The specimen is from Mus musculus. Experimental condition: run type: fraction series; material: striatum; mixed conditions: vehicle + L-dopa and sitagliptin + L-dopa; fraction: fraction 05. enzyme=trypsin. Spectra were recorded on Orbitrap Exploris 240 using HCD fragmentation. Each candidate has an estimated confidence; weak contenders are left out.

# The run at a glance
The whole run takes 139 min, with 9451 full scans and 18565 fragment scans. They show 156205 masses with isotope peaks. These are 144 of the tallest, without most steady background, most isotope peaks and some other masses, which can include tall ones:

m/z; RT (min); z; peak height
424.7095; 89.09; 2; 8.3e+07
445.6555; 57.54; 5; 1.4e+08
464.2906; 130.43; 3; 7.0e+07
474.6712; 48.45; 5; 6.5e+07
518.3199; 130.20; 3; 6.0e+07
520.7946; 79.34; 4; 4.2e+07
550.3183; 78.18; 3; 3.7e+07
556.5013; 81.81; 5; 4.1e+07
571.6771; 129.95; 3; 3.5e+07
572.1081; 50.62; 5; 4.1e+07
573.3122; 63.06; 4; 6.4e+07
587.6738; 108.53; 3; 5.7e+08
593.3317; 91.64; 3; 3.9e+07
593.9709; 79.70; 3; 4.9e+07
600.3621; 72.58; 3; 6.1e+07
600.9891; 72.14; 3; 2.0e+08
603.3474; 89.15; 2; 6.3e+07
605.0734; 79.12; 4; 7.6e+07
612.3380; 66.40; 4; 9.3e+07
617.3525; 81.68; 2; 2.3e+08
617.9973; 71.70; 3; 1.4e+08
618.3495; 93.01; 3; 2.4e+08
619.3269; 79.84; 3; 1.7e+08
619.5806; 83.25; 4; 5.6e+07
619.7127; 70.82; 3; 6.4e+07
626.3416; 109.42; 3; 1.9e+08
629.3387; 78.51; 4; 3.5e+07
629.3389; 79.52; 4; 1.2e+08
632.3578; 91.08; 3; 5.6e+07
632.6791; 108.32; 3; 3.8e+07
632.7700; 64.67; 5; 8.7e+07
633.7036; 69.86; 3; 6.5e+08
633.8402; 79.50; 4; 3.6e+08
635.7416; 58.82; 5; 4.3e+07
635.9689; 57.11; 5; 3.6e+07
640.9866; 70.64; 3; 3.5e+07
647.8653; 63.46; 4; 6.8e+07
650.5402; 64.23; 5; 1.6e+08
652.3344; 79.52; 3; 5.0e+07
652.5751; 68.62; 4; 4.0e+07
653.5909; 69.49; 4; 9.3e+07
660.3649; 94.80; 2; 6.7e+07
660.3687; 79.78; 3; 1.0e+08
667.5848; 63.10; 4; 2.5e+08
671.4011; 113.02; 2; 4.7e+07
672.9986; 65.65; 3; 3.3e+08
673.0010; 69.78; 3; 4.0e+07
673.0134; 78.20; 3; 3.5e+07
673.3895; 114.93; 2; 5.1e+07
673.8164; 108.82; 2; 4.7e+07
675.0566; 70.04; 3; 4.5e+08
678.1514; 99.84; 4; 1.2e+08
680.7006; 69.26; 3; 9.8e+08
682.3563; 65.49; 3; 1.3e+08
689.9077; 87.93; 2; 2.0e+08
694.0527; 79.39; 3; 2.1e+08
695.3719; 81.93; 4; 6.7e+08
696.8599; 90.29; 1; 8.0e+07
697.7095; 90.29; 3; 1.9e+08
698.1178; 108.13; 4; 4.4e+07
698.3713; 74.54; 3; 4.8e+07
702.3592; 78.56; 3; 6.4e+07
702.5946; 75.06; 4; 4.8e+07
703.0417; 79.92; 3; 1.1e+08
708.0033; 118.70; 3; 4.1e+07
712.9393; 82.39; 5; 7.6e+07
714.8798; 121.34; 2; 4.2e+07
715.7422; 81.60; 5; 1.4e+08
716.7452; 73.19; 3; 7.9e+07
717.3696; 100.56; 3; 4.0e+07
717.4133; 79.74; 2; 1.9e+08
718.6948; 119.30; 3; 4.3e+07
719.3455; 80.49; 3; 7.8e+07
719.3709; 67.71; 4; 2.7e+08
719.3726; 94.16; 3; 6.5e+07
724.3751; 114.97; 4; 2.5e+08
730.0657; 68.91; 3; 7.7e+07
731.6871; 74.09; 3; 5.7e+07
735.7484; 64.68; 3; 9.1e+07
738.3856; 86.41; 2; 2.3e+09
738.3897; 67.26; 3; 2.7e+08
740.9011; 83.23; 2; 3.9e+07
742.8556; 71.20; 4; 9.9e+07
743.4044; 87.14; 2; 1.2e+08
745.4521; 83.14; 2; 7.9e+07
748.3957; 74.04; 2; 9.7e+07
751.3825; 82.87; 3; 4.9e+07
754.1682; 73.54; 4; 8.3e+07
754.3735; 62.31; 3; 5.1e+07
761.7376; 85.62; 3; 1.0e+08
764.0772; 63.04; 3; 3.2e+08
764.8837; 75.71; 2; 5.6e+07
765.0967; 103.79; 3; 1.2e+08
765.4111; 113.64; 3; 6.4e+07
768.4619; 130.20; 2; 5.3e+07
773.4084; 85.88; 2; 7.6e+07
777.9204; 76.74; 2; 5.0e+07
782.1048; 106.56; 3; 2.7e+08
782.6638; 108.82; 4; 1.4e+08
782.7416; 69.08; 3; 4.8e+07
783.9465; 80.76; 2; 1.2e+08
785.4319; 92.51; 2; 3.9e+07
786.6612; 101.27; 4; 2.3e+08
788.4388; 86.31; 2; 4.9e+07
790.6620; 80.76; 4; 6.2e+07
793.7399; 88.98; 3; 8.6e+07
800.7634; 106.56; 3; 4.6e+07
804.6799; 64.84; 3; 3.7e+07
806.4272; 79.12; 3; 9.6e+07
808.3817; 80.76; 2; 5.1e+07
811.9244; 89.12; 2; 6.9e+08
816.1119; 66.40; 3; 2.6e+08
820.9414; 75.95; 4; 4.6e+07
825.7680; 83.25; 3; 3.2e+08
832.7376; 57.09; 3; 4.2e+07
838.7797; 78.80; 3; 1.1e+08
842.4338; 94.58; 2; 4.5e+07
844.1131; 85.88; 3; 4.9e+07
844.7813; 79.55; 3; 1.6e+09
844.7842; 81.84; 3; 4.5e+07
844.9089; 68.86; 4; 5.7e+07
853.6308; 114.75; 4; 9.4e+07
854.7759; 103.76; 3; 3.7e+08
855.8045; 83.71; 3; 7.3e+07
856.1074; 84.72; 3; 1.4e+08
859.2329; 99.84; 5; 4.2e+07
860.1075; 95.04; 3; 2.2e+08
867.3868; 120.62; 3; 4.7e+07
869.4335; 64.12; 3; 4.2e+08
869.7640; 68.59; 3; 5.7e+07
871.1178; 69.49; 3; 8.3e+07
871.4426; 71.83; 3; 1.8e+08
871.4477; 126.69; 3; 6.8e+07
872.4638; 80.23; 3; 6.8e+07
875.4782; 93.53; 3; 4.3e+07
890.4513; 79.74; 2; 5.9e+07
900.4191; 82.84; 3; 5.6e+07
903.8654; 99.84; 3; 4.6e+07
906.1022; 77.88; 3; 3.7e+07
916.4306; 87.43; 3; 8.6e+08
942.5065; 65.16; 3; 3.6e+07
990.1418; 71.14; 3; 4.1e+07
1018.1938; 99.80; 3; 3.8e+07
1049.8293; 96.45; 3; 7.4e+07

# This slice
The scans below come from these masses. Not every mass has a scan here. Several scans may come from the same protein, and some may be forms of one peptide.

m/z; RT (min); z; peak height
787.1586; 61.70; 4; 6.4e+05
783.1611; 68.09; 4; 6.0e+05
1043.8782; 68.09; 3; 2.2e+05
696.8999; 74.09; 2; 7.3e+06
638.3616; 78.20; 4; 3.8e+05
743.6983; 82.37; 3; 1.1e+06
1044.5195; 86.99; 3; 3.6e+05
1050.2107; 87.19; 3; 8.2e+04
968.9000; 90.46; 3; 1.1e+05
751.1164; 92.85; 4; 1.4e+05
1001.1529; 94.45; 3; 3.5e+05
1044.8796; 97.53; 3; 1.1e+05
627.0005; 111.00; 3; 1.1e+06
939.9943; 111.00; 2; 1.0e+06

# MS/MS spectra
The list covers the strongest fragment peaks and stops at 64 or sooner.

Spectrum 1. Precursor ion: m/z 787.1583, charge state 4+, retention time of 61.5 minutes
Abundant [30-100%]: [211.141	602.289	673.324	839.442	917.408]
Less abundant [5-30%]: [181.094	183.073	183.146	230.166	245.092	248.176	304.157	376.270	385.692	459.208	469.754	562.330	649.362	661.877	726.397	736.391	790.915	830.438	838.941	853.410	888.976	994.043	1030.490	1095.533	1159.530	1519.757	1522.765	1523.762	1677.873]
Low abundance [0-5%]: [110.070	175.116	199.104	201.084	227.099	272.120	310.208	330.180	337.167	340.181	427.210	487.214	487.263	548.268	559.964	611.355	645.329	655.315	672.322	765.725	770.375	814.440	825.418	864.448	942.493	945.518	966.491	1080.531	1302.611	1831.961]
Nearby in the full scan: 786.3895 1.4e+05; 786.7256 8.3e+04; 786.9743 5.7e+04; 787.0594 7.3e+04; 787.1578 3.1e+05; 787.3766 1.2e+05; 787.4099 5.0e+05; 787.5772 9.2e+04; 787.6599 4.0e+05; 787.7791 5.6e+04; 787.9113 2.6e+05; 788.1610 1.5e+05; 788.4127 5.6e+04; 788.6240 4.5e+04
Proposed peptides:
#1 [TMT6plex]-QEDAPM[Oxidation]IEPLVPEETK[TMT6plex]QSSGEK[TMT6plex] (0.99)
From: Band 4.1-like protein 3 (Epb41l3, Q9WV92)
Fragment ions: [(183.146, "internal-PL-CO"), (199.104, "internal-EP-CO"), (211.141, "internal-PL"), (227.099, "internal-EP"), (230.166, "tag ion"), (245.092, "internal-PM[Oxidation]"), (310.208, "internal-PLV"), (340.181, "internal-IEP"), (376.270, "y1"), (487.214, "internal-PM[Oxidation]IE"), (487.263, "b2"), (559.964, "y11 3+"), (562.330, "y3"), (602.289, "b3"), (611.355, "y7 2+"), (645.329, "a4"), (649.362, "y4"), (655.315, "b4-H2O"), (661.877, "y8 2+"), (673.324, "b4"), (726.397, "y9 2+"), (736.391, "y5"), (770.375, "b5"), (790.915, "y10 2+"), (814.440, "internal-PEETK[TMT6plex]"), (830.438, "y11-H2O 2+"), (839.442, "y11 2+"), (853.410, "b6-CH4SO"), (864.448, "y6"), (888.976, "y12 2+"), (917.408, "b6"), (942.493, "internal-PEETK[TMT6plex]Q"), (945.518, "y13 2+"), (966.491, "b7-CH4SO"), (994.043, "y14 2+"), (1030.490, "b7"), (1095.533, "b8-CH4SO"), (1159.530, "b8"), (1677.873, "y11")]

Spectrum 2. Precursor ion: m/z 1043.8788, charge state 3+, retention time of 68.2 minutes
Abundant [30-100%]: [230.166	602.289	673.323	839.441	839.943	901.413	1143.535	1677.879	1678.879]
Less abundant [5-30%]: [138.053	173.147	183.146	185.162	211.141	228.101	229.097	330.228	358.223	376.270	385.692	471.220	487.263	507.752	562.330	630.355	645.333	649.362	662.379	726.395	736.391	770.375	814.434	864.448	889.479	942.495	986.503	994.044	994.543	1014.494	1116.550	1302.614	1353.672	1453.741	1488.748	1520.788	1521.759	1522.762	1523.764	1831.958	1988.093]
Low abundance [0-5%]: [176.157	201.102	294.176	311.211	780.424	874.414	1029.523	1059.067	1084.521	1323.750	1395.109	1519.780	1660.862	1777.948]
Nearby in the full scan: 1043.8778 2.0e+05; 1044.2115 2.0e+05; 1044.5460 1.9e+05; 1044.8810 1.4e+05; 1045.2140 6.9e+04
Against scan 1, this peptide measures about 15.99 Da lighter. The peaks in common include scan 1's y3, y4, y5, y6, y9 2+, y11, y11 2+ and y14 2+. Moved by the same mass: scan 1's b6 to 901.413, b7 to 1014.494, b8 to 1143.535.
Proposed peptides:
#1 [TMT6plex]-QEDAPMIEPLVPEETK[TMT6plex]QSSGEK[TMT6plex] (0.99)
From: Band 4.1-like protein 3 (Epb41l3, Q9WV92)
Fragment ions: [(183.146, "internal-PL-CO"), (201.102, "internal-PM-CO"), (211.141, "internal-PL"), (229.097, "internal-PM"), (230.166, "tag ion"), (330.228, "a1"), (358.223, "b1"), (376.270, "y1"), (471.220, "internal-PMIE"), (487.263, "b2"), (562.330, "y3"), (602.289, "b3"), (645.333, "a4"), (649.362, "y4"), (673.323, "b4"), (726.395, "y9 2+"), (736.391, "y5"), (770.375, "b5"), (814.434, "internal-PEETK[TMT6plex]"), (839.441, "y11 2+"), (839.943, "y11 2+ M+1"), (864.448, "y6"), (901.413, "b6"), (942.495, "internal-PEETK[TMT6plex]Q"), (986.503, "a7"), (994.044, "y14 2+"), (994.543, "y14 2+ M+1"), (1014.494, "b7"), (1143.535, "b8"), (1353.672, "b10"), (1660.862, "y11-NH3"), (1677.879, "y11"), (1678.879, "y11 M+1")]

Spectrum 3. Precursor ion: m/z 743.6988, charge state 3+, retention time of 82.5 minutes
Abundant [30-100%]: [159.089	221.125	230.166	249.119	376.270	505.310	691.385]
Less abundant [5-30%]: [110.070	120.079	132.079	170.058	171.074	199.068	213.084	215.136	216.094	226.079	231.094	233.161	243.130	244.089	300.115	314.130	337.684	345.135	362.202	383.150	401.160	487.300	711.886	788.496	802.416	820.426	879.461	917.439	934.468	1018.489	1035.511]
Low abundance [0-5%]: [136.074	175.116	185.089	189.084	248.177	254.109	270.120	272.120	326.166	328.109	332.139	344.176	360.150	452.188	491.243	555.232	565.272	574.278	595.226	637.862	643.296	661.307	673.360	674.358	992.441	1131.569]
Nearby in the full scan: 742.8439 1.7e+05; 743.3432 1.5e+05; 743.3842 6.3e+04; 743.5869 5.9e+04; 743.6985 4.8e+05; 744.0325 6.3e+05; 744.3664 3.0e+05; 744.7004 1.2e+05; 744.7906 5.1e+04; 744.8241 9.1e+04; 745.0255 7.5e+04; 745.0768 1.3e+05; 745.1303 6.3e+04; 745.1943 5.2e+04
Proposed peptides:
#1 TFLETSTETALTNEWEK[TMT6plex] (0.99)
From: Band 4.1-like protein 3 (Epb41l3, Q9WV92)
Fragment ions: [(120.079, "F immonium"), (159.089, "W immonium"), (171.074, "internal-TS-H2O"), (189.084, "internal-TS"), (213.084, "internal-ET-H2O"), (215.136, "internal-LT"), (216.094, "internal-TN"), (221.125, "a2"), (226.079, "internal-NE-H2O"), (230.166, "tag ion"), (231.094, "internal-ET"), (243.130, "internal-LE"), (244.089, "internal-NE"), (249.119, "b2"), (314.130, "internal-TET-H2O"), (326.166, "internal-LET-H2O"), (332.139, "internal-TET"), (337.684, "y3-NH3 2+"), (344.176, "internal-LET"), (345.135, "internal-TNE"), (362.202, "b3"), (376.270, "y1"), (487.300, "y2-H2O"), (491.243, "b4"), (505.310, "y2"), (574.278, "b5-H2O"), (661.307, "b6-H2O"), (674.358, "y3-NH3"), (691.385, "y3"), (802.416, "y4-H2O"), (820.426, "y4"), (917.439, "y5-NH3"), (934.468, "y5"), (992.441, "b9-H2O"), (1018.489, "y6-NH3"), (1035.511, "y6"), (1131.569, "y7-NH3")]

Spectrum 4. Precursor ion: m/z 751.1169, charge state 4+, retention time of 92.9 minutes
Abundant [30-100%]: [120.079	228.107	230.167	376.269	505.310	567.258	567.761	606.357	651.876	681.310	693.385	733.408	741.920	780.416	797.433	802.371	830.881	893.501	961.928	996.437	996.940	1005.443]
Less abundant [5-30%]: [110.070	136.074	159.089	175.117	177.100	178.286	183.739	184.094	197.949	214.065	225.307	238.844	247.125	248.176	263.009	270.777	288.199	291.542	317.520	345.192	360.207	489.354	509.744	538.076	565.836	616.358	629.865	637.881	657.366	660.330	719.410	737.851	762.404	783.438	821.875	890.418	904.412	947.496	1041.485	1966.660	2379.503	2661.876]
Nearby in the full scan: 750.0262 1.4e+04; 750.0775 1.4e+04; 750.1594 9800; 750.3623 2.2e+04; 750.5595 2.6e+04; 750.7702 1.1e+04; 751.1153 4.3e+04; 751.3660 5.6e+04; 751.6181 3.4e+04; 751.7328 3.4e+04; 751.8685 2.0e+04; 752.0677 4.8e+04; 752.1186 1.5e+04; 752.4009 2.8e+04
Proposed peptides:
#1 [TMT6plex]-DLSDRSN[Deamidated]DIDLEGFDSVISSTEK[TMT6plex] (0.95)
From: SH3 domain-containing kinase-binding protein 1 (Sh3kbp1, Q8R550)
Fragment ions: [(120.079, "F immonium"), (230.167, "tag ion"), (345.192, "b1"), (376.269, "y1"), (505.310, "y2"), (509.744, "b7 2+"), (567.258, "b8 2+"), (567.761, "b8 2+ M+1"), (606.357, "y3"), (660.330, "b4"), (681.310, "b10 2+"), (693.385, "y4"), (737.851, "b11 2+"), (762.404, "y5-H2O"), (780.416, "y5"), (802.371, "b12 2+"), (821.875, "b13-H2O 2+"), (830.881, "b13 2+"), (893.501, "y6"), (904.412, "b14 2+"), (961.928, "b15 2+"), (996.437, "b16-H2O 2+"), (996.940, "b16-H2O 2+ M+1"), (1005.443, "b16 2+"), (1041.485, "y17-NH3 2+")]

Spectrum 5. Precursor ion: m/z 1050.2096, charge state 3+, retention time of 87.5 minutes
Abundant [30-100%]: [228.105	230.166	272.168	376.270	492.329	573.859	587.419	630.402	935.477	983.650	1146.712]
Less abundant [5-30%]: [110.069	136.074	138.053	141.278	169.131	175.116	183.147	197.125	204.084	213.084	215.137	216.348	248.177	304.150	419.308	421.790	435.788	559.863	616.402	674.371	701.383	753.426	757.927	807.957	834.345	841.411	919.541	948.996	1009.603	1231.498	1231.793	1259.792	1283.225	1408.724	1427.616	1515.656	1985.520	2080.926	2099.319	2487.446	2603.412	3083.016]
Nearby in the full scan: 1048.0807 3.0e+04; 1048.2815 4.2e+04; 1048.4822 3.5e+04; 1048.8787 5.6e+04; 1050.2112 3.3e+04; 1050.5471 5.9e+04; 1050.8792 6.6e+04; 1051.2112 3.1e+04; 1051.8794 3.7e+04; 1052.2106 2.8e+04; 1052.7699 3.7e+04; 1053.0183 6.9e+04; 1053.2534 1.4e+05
Proposed peptides:
#1 [TMT6plex]-K[TMT6plex]PSVLYLPLTSPVAQM[Oxidation]DAC[Carbamidomethyl]MAEPR (0.90)
From: NHS-like protein 2 (Nhsl2, B1AXH1)
Fragment ions: [(136.074, "Y immonium"), (175.116, "y1"), (230.166, "tag ion"), (272.168, "y2"), (435.788, "b4 2+"), (492.329, "b5 2+"), (573.859, "b6 2+"), (587.419, "b1"), (630.402, "b7 2+"), (834.345, "y7"), (983.650, "b5"), (1146.712, "b6"), (1231.498, "y11-CH4SO"), (1231.793, "a7"), (1259.792, "b7"), (1427.616, "y13-CH4SO")]

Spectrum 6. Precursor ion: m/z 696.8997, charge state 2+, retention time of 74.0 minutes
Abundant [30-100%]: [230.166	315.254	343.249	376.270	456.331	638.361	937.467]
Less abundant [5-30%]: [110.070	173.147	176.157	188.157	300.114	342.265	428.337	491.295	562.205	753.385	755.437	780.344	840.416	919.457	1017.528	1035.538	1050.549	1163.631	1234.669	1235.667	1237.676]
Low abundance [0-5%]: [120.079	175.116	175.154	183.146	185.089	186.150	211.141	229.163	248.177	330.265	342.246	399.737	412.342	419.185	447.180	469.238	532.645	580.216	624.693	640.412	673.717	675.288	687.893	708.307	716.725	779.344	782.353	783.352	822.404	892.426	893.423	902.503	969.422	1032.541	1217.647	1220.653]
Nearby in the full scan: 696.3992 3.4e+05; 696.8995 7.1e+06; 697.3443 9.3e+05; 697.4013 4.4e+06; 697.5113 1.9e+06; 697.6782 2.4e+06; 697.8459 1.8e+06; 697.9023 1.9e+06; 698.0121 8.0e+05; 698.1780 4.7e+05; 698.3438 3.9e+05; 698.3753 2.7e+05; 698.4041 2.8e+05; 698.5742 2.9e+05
Proposed peptides:
#1 [TMT6plex]-LLPSDFDK[TMT6plex] (0.99)
From: SH3 domain-containing kinase-binding protein 1 (Sh3kbp1, Q8R550)
Fragment ions: [(120.079, "F immonium"), (183.146, "internal-LP-CO"), (185.089, "internal-PS"), (211.141, "internal-LP"), (230.166, "tag ion"), (300.114, "internal-PSD"), (315.254, "a1"), (343.249, "b1"), (376.270, "y1"), (428.337, "a2"), (447.180, "internal-PSDF"), (456.331, "b2"), (469.238, "y6 2+"), (491.295, "y2"), (562.205, "internal-PSDFD"), (638.361, "y3"), (640.412, "b4"), (687.893, "precursor-H2O 2+"), (753.385, "y4"), (755.437, "b5"), (822.404, "y5-H2O"), (840.416, "y5"), (902.503, "b6"), (919.457, "y6-H2O"), (937.467, "y6"), (1017.528, "b7"), (1032.541, "y7-H2O"), (1050.549, "y7")]

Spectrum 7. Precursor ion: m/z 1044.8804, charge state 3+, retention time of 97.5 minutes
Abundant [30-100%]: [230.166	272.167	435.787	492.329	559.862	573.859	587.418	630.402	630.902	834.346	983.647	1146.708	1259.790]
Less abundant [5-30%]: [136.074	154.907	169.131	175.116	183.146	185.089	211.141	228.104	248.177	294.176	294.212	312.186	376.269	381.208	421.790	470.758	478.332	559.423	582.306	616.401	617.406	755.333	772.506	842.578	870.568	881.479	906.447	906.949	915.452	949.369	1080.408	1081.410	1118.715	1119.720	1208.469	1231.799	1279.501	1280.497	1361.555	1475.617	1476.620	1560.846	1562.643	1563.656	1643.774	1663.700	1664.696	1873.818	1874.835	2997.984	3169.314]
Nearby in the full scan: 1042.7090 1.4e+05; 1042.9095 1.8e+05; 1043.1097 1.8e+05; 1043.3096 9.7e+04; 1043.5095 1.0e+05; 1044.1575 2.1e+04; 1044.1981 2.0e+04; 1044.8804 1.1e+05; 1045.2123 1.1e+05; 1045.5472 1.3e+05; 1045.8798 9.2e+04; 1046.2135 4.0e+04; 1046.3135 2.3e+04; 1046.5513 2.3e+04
Against scan 5, the neutral mass is about 15.99 Da lighter. Recurring here: scan 5's b5 2+, b6, b6 2+, b7, b7 2+, y1, y2 and y7.
Proposed peptides:
#1 [TMT6plex]-K[TMT6plex]PSVLYLPLTSPVAQMDAC[Carbamidomethyl]MAEPR (0.99)
From: NHS-like protein 2 (Nhsl2, B1AXH1)
Fragment ions: [(136.074, "Y immonium"), (175.116, "y1"), (183.146, "internal-LP-CO"), (185.089, "internal-PS"), (211.141, "internal-LP"), (230.166, "tag ion"), (272.167, "y2"), (294.176, "internal-PLT-H2O"), (294.212, "b1 2+"), (312.186, "internal-PLT"), (435.787, "b4 2+"), (492.329, "b5 2+"), (559.423, "a1"), (573.859, "b6 2+"), (587.418, "b1"), (630.402, "b7 2+"), (630.902, "b7 2+ M+1"), (834.346, "y7"), (842.578, "a4"), (870.568, "b4"), (949.369, "y8"), (983.647, "b5"), (1080.408, "y9"), (1118.715, "a6"), (1119.720, "a6 M+1"), (1146.708, "b6"), (1208.469, "y10"), (1231.799, "a7"), (1259.790, "b7"), (1279.501, "y11"), (1280.497, "y11 M+1"), (1361.555, "y12-NH3"), (1475.617, "y13"), (1476.620, "y13 M+1"), (1562.643, "y14"), (1563.656, "y14 M+1"), (1663.700, "y15"), (1664.696, "y15 M+1"), (1873.818, "y17"), (1874.835, "y17 M+1")]

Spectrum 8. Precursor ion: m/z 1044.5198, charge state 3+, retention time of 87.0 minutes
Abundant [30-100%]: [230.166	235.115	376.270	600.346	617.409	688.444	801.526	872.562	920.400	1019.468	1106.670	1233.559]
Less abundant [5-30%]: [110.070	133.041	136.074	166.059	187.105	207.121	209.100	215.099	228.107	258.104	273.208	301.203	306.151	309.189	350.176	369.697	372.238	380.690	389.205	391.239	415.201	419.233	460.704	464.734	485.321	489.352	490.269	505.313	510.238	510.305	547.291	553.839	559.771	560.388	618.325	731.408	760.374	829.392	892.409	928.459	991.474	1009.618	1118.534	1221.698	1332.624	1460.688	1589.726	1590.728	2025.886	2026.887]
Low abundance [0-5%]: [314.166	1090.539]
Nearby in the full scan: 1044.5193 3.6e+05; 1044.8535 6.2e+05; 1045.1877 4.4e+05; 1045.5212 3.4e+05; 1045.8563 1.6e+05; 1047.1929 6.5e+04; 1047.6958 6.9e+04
Proposed peptides:
#1 [TMT6plex]-AALDC[Carbamidomethyl]C[Carbamidomethyl]VVDVQEYSADPHAIAGALK[TMT6plex] (0.99)
From: Rho GTPase-activating protein 44 (Arhgap44, Q5SSM3)
Fragment ions: [(110.070, "H immonium"), (133.041, "C(cam) immonium"), (136.074, "Y immonium"), (187.105, "internal-VD-CO"), (207.121, "internal-PH-CO"), (209.100, "internal-HA"), (215.099, "internal-VD"), (230.166, "tag ion"), (235.115, "internal-PH"), (258.104, "internal-QE"), (273.208, "a1"), (301.203, "b1"), (306.151, "internal-PHA"), (314.166, "internal-VVD"), (372.238, "b2"), (376.270, "y1"), (419.233, "internal-PHAI"), (485.321, "b3"), (489.352, "y2"), (490.269, "internal-PHAIA"), (505.313, "y8 2+"), (547.291, "internal-PHAIAG"), (553.839, "y9 2+"), (560.388, "y3"), (600.346, "b4"), (617.409, "y4"), (688.444, "y5"), (760.374, "b5"), (801.526, "y6"), (872.562, "y7"), (892.409, "a6"), (920.400, "b6"), (991.474, "a7"), (1009.618, "y8"), (1019.468, "b7"), (1090.539, "a8"), (1106.670, "y9"), (1118.534, "b8"), (1221.698, "y10"), (1233.559, "b9"), (1332.624, "b10"), (1460.688, "b11"), (1589.726, "b12"), (1590.728, "b12 M+1"), (2025.886, "b16"), (2026.887, "b16 M+1")]

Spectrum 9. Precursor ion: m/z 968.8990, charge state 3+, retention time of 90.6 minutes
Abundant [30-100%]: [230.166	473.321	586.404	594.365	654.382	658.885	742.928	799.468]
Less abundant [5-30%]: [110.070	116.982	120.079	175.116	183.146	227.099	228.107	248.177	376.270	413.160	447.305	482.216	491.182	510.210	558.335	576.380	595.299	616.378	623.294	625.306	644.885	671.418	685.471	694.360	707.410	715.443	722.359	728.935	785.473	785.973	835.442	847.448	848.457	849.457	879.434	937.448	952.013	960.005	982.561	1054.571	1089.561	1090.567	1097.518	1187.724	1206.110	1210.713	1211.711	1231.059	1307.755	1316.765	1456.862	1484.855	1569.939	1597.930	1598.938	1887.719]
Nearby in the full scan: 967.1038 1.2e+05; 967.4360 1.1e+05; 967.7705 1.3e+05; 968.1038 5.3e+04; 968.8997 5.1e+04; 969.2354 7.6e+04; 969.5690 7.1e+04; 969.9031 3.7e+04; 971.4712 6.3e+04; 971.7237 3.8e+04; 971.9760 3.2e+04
Proposed peptides:
#1 [TMT6plex]-SVSLVK[TMT6plex]DEPALPPEGELVLPK[TMT6plex] (0.99)
From: NHS-like protein 2 (Nhsl2, B1AXH1)
Fragment ions: [(227.099, "internal-EP"), (230.166, "tag ion"), (376.270, "y1"), (413.160, "internal-DEPA"), (473.321, "y2"), (510.210, "internal-PPEGE"), (586.404, "y3"), (594.365, "b7 2+"), (616.378, "b4"), (623.294, "internal-PPEGEL"), (625.306, "internal-PEGELV"), (654.382, "y10 2+"), (658.885, "b8 2+"), (685.471, "y4"), (707.410, "b9 2+"), (715.443, "b5"), (742.928, "b10 2+"), (799.468, "b11 2+"), (1187.724, "b7"), (1210.713, "y9"), (1211.711, "y9 M+1"), (1307.755, "y10"), (1316.765, "b8"), (1456.862, "a10"), (1484.855, "b10"), (1569.939, "a11"), (1597.930, "b11"), (1598.938, "b11 M+1")]

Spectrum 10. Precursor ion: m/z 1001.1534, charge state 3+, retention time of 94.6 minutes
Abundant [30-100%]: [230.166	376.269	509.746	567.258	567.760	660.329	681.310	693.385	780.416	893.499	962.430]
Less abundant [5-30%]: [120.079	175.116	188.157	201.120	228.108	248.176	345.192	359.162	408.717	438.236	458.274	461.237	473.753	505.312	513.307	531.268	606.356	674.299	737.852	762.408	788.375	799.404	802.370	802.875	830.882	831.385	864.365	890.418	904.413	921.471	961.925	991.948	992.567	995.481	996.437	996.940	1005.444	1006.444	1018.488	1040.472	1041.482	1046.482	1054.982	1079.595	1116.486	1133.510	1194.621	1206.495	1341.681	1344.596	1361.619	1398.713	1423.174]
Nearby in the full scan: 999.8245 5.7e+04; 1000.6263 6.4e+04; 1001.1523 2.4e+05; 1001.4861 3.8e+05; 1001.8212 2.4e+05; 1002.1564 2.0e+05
The same neutral mass as scan 4, at another charge, but 2 min later. Shared peaks include scan 4's b15 2+, b16 2+, y1, y2, y3, y4, y5 and y6.
Proposed peptides:
#1 [TMT6plex]-DLSDRSN[Deamidated]DIDLEGFDSVISSTEK[TMT6plex] (0.98)
From: SH3 domain-containing kinase-binding protein 1 (Sh3kbp1, Q8R550)
Fragment ions: [(120.079, "F immonium"), (201.120, "internal-LS"), (230.166, "tag ion"), (345.192, "b1"), (359.162, "internal-SDR"), (376.269, "y1"), (408.717, "b5 2+"), (458.274, "b2"), (505.312, "y2"), (509.746, "b7 2+"), (567.258, "b8 2+"), (567.760, "b8 2+ M+1"), (606.356, "y3"), (660.329, "b4"), (681.310, "b10 2+"), (693.385, "y4"), (737.852, "b11 2+"), (762.408, "y5-H2O"), (780.416, "y5"), (799.404, "b5-NH3"), (802.370, "b12 2+"), (802.875, "b12 2+ M+1"), (830.882, "b13 2+"), (831.385, "b13 2+ M+1"), (893.499, "y6"), (904.413, "b14 2+"), (961.925, "b15 2+"), (992.567, "y7"), (995.481, "precursor-NH3 3+"), (996.437, "b16-H2O 2+"), (996.940, "b16-NH3 2+"), (1005.444, "b16 2+"), (1018.488, "b7"), (1041.482, "y17-NH3 2+"), (1054.982, "b17 2+"), (1079.595, "y8"), (1116.486, "b8-NH3"), (1133.510, "b8"), (1194.621, "y9"), (1341.681, "y10"), (1344.596, "b10-NH3"), (1361.619, "b10"), (1398.713, "y11")]

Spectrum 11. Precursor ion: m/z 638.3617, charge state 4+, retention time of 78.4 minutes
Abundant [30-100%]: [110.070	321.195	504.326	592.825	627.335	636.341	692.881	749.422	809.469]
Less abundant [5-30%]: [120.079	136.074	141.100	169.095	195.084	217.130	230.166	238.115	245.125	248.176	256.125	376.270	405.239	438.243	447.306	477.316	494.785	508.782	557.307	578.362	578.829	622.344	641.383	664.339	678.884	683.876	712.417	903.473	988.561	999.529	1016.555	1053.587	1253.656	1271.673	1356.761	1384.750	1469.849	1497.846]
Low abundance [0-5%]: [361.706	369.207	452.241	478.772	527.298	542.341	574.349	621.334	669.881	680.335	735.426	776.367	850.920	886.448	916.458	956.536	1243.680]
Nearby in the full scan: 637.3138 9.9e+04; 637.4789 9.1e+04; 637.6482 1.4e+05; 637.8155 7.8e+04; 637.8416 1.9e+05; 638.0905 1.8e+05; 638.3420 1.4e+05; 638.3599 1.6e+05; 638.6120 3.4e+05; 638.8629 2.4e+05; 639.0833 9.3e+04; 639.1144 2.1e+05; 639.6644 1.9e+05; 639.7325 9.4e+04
Proposed peptides:
#1 [TMT6plex]-SRPEGFLPASLLPFPAHGAK[TMT6plex] (0.99)
From: SH3 domain-containing kinase-binding protein 1 (Sh3kbp1, Q8R550)
Fragment ions: [(110.070, "H immonium"), (120.079, "F immonium"), (141.100, "internal-PA-CO"), (169.095, "internal-PA"), (195.084, "internal-HG"), (217.130, "internal-PF-CO"), (230.166, "tag ion"), (238.115, "internal-PAS-H2O"), (245.125, "internal-PF"), (256.125, "internal-PAS"), (321.195, "y4 2+"), (369.207, "internal-LPAS"), (376.270, "y1"), (405.239, "y6 2+"), (447.306, "y2"), (452.241, "b6 2+"), (478.772, "y7 2+"), (504.326, "y3"), (508.782, "b7 2+"), (527.298, "y8 2+"), (557.307, "b8 2+"), (592.825, "b9 2+"), (627.335, "b10-H2O 2+"), (636.341, "b10 2+"), (641.383, "y4"), (683.876, "b11-H2O 2+"), (692.881, "b11 2+"), (712.417, "y5"), (749.422, "b12 2+"), (809.469, "y6"), (886.448, "b6-NH3"), (903.473, "b6"), (956.536, "y7"), (988.561, "a7"), (999.529, "b7-NH3"), (1016.555, "b7"), (1053.587, "y8"), (1243.680, "a10"), (1253.656, "b10-H2O"), (1271.673, "b10"), (1356.761, "a11"), (1384.750, "b11"), (1469.849, "a12"), (1497.846, "b12")]

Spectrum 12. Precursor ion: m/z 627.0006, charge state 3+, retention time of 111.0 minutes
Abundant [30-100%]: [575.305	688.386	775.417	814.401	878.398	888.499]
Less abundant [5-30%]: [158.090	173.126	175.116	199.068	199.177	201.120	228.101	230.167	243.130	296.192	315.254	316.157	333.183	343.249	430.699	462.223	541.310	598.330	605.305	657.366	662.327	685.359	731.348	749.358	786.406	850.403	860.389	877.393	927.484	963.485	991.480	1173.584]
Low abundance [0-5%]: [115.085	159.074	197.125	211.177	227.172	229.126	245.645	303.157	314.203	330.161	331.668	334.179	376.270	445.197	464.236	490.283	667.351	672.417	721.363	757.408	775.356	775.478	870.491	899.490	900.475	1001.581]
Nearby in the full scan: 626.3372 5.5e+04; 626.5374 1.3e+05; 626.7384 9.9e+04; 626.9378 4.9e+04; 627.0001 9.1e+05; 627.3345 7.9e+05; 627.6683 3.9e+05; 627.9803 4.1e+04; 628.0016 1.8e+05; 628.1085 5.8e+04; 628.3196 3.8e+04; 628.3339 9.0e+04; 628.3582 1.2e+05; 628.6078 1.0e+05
Proposed peptides:
#1 [TMT6plex]-LM[Oxidation]DGSEILSLLESAR (0.99)
From: Band 4.1-like protein 3 (Epb41l3, Q9WV92)
Fragment ions: [(158.090, "y1-NH3"), (159.074, "internal-SA"), (173.126, "internal-LS-CO"), (175.116, "y1"), (199.177, "internal-IL-CO"), (201.120, "internal-LS"), (227.172, "internal-IL"), (229.126, "y2-NH3"), (230.167, "tag ion"), (243.130, "internal-EI"), (296.192, "internal-ILS-H2O"), (314.203, "internal-ILS"), (315.254, "a1"), (316.157, "y3-NH3"), (330.161, "internal-SEI"), (333.183, "y3"), (343.249, "b1"), (445.197, "y4-NH3"), (462.223, "y4"), (490.283, "b2"), (541.310, "b3-CH4SO"), (575.305, "y5"), (598.330, "b4-CH4SO"), (605.305, "b3"), (662.327, "b4"), (685.359, "b5-CH4SO"), (688.386, "y6"), (721.363, "a5"), (731.348, "b5-H2O"), (749.358, "b5"), (757.408, "y7-H2O"), (775.417, "y7"), (814.401, "b6-CH4SO"), (850.403, "a6"), (860.389, "b6-H2O"), (870.491, "y8-H2O"), (878.398, "b6"), (888.499, "y8"), (927.484, "b7-CH4SO"), (963.485, "a7"), (991.480, "b7"), (1001.581, "y9"), (1173.584, "b9-H2O")]

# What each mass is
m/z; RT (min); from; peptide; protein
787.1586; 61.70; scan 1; [TMT6plex]-QEDAPM[Oxidation]IEPLVPEETK[TMT6plex]QSSGEK[TMT6plex]; Epb41l3
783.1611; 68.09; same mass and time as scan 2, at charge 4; [TMT6plex]-QEDAPMIEPLVPEETK[TMT6plex]QSSGEK[TMT6plex]; Epb41l3
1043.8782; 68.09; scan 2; [TMT6plex]-QEDAPMIEPLVPEETK[TMT6plex]QSSGEK[TMT6plex]; Epb41l3
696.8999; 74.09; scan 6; [TMT6plex]-LLPSDFDK[TMT6plex]; Sh3kbp1
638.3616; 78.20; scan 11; [TMT6plex]-SRPEGFLPASLLPFPAHGAK[TMT6plex]; Sh3kbp1
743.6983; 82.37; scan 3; TFLETSTETALTNEWEK[TMT6plex]; Epb41l3
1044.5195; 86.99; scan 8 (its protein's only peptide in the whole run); [TMT6plex]-AALDC[Carbamidomethyl]C[Carbamidomethyl]VVDVQEYSADPHAIAGALK[TMT6plex]; Arhgap44 (rests on one peptide)
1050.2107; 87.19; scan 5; [TMT6plex]-K[TMT6plex]PSVLYLPLTSPVAQM[Oxidation]DAC[Carbamidomethyl]MAEPR; Nhsl2
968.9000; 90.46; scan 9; [TMT6plex]-SVSLVK[TMT6plex]DEPALPPEGELVLPK[TMT6plex]; Nhsl2
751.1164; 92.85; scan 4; [TMT6plex]-DLSDRSN[Deamidated]DIDLEGFDSVISSTEK[TMT6plex]; Sh3kbp1
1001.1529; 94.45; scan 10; [TMT6plex]-DLSDRSN[Deamidated]DIDLEGFDSVISSTEK[TMT6plex]; Sh3kbp1
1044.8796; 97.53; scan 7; [TMT6plex]-K[TMT6plex]PSVLYLPLTSPVAQMDAC[Carbamidomethyl]MAEPR; Nhsl2
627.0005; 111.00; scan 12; [TMT6plex]-LM[Oxidation]DGSEILSLLESAR; Epb41l3
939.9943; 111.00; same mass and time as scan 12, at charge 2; [TMT6plex]-LM[Oxidation]DGSEILSLLESAR; Epb41l3

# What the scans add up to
- Scans 1, 2, 3 and 12: 3 peptides of Band 4.1-like protein 3 (Epb41l3, Q9WV92). These scans cover residues 580-596 and 609-645 of its 929 residues.
- Scans 4, 6, 10 and 11: 3 peptides of SH3 domain-containing kinase-binding protein 1 (Sh3kbp1, Q8R550). These scans cover residues 173-192, 369-376 and 497-519 of its 709 residues.
- Scans 5, 7 and 9: 2 peptides of NHS-like protein 2 (Nhsl2, B1AXH1). These scans cover residues 573-593 and 1001-1024 of its 1219 residues.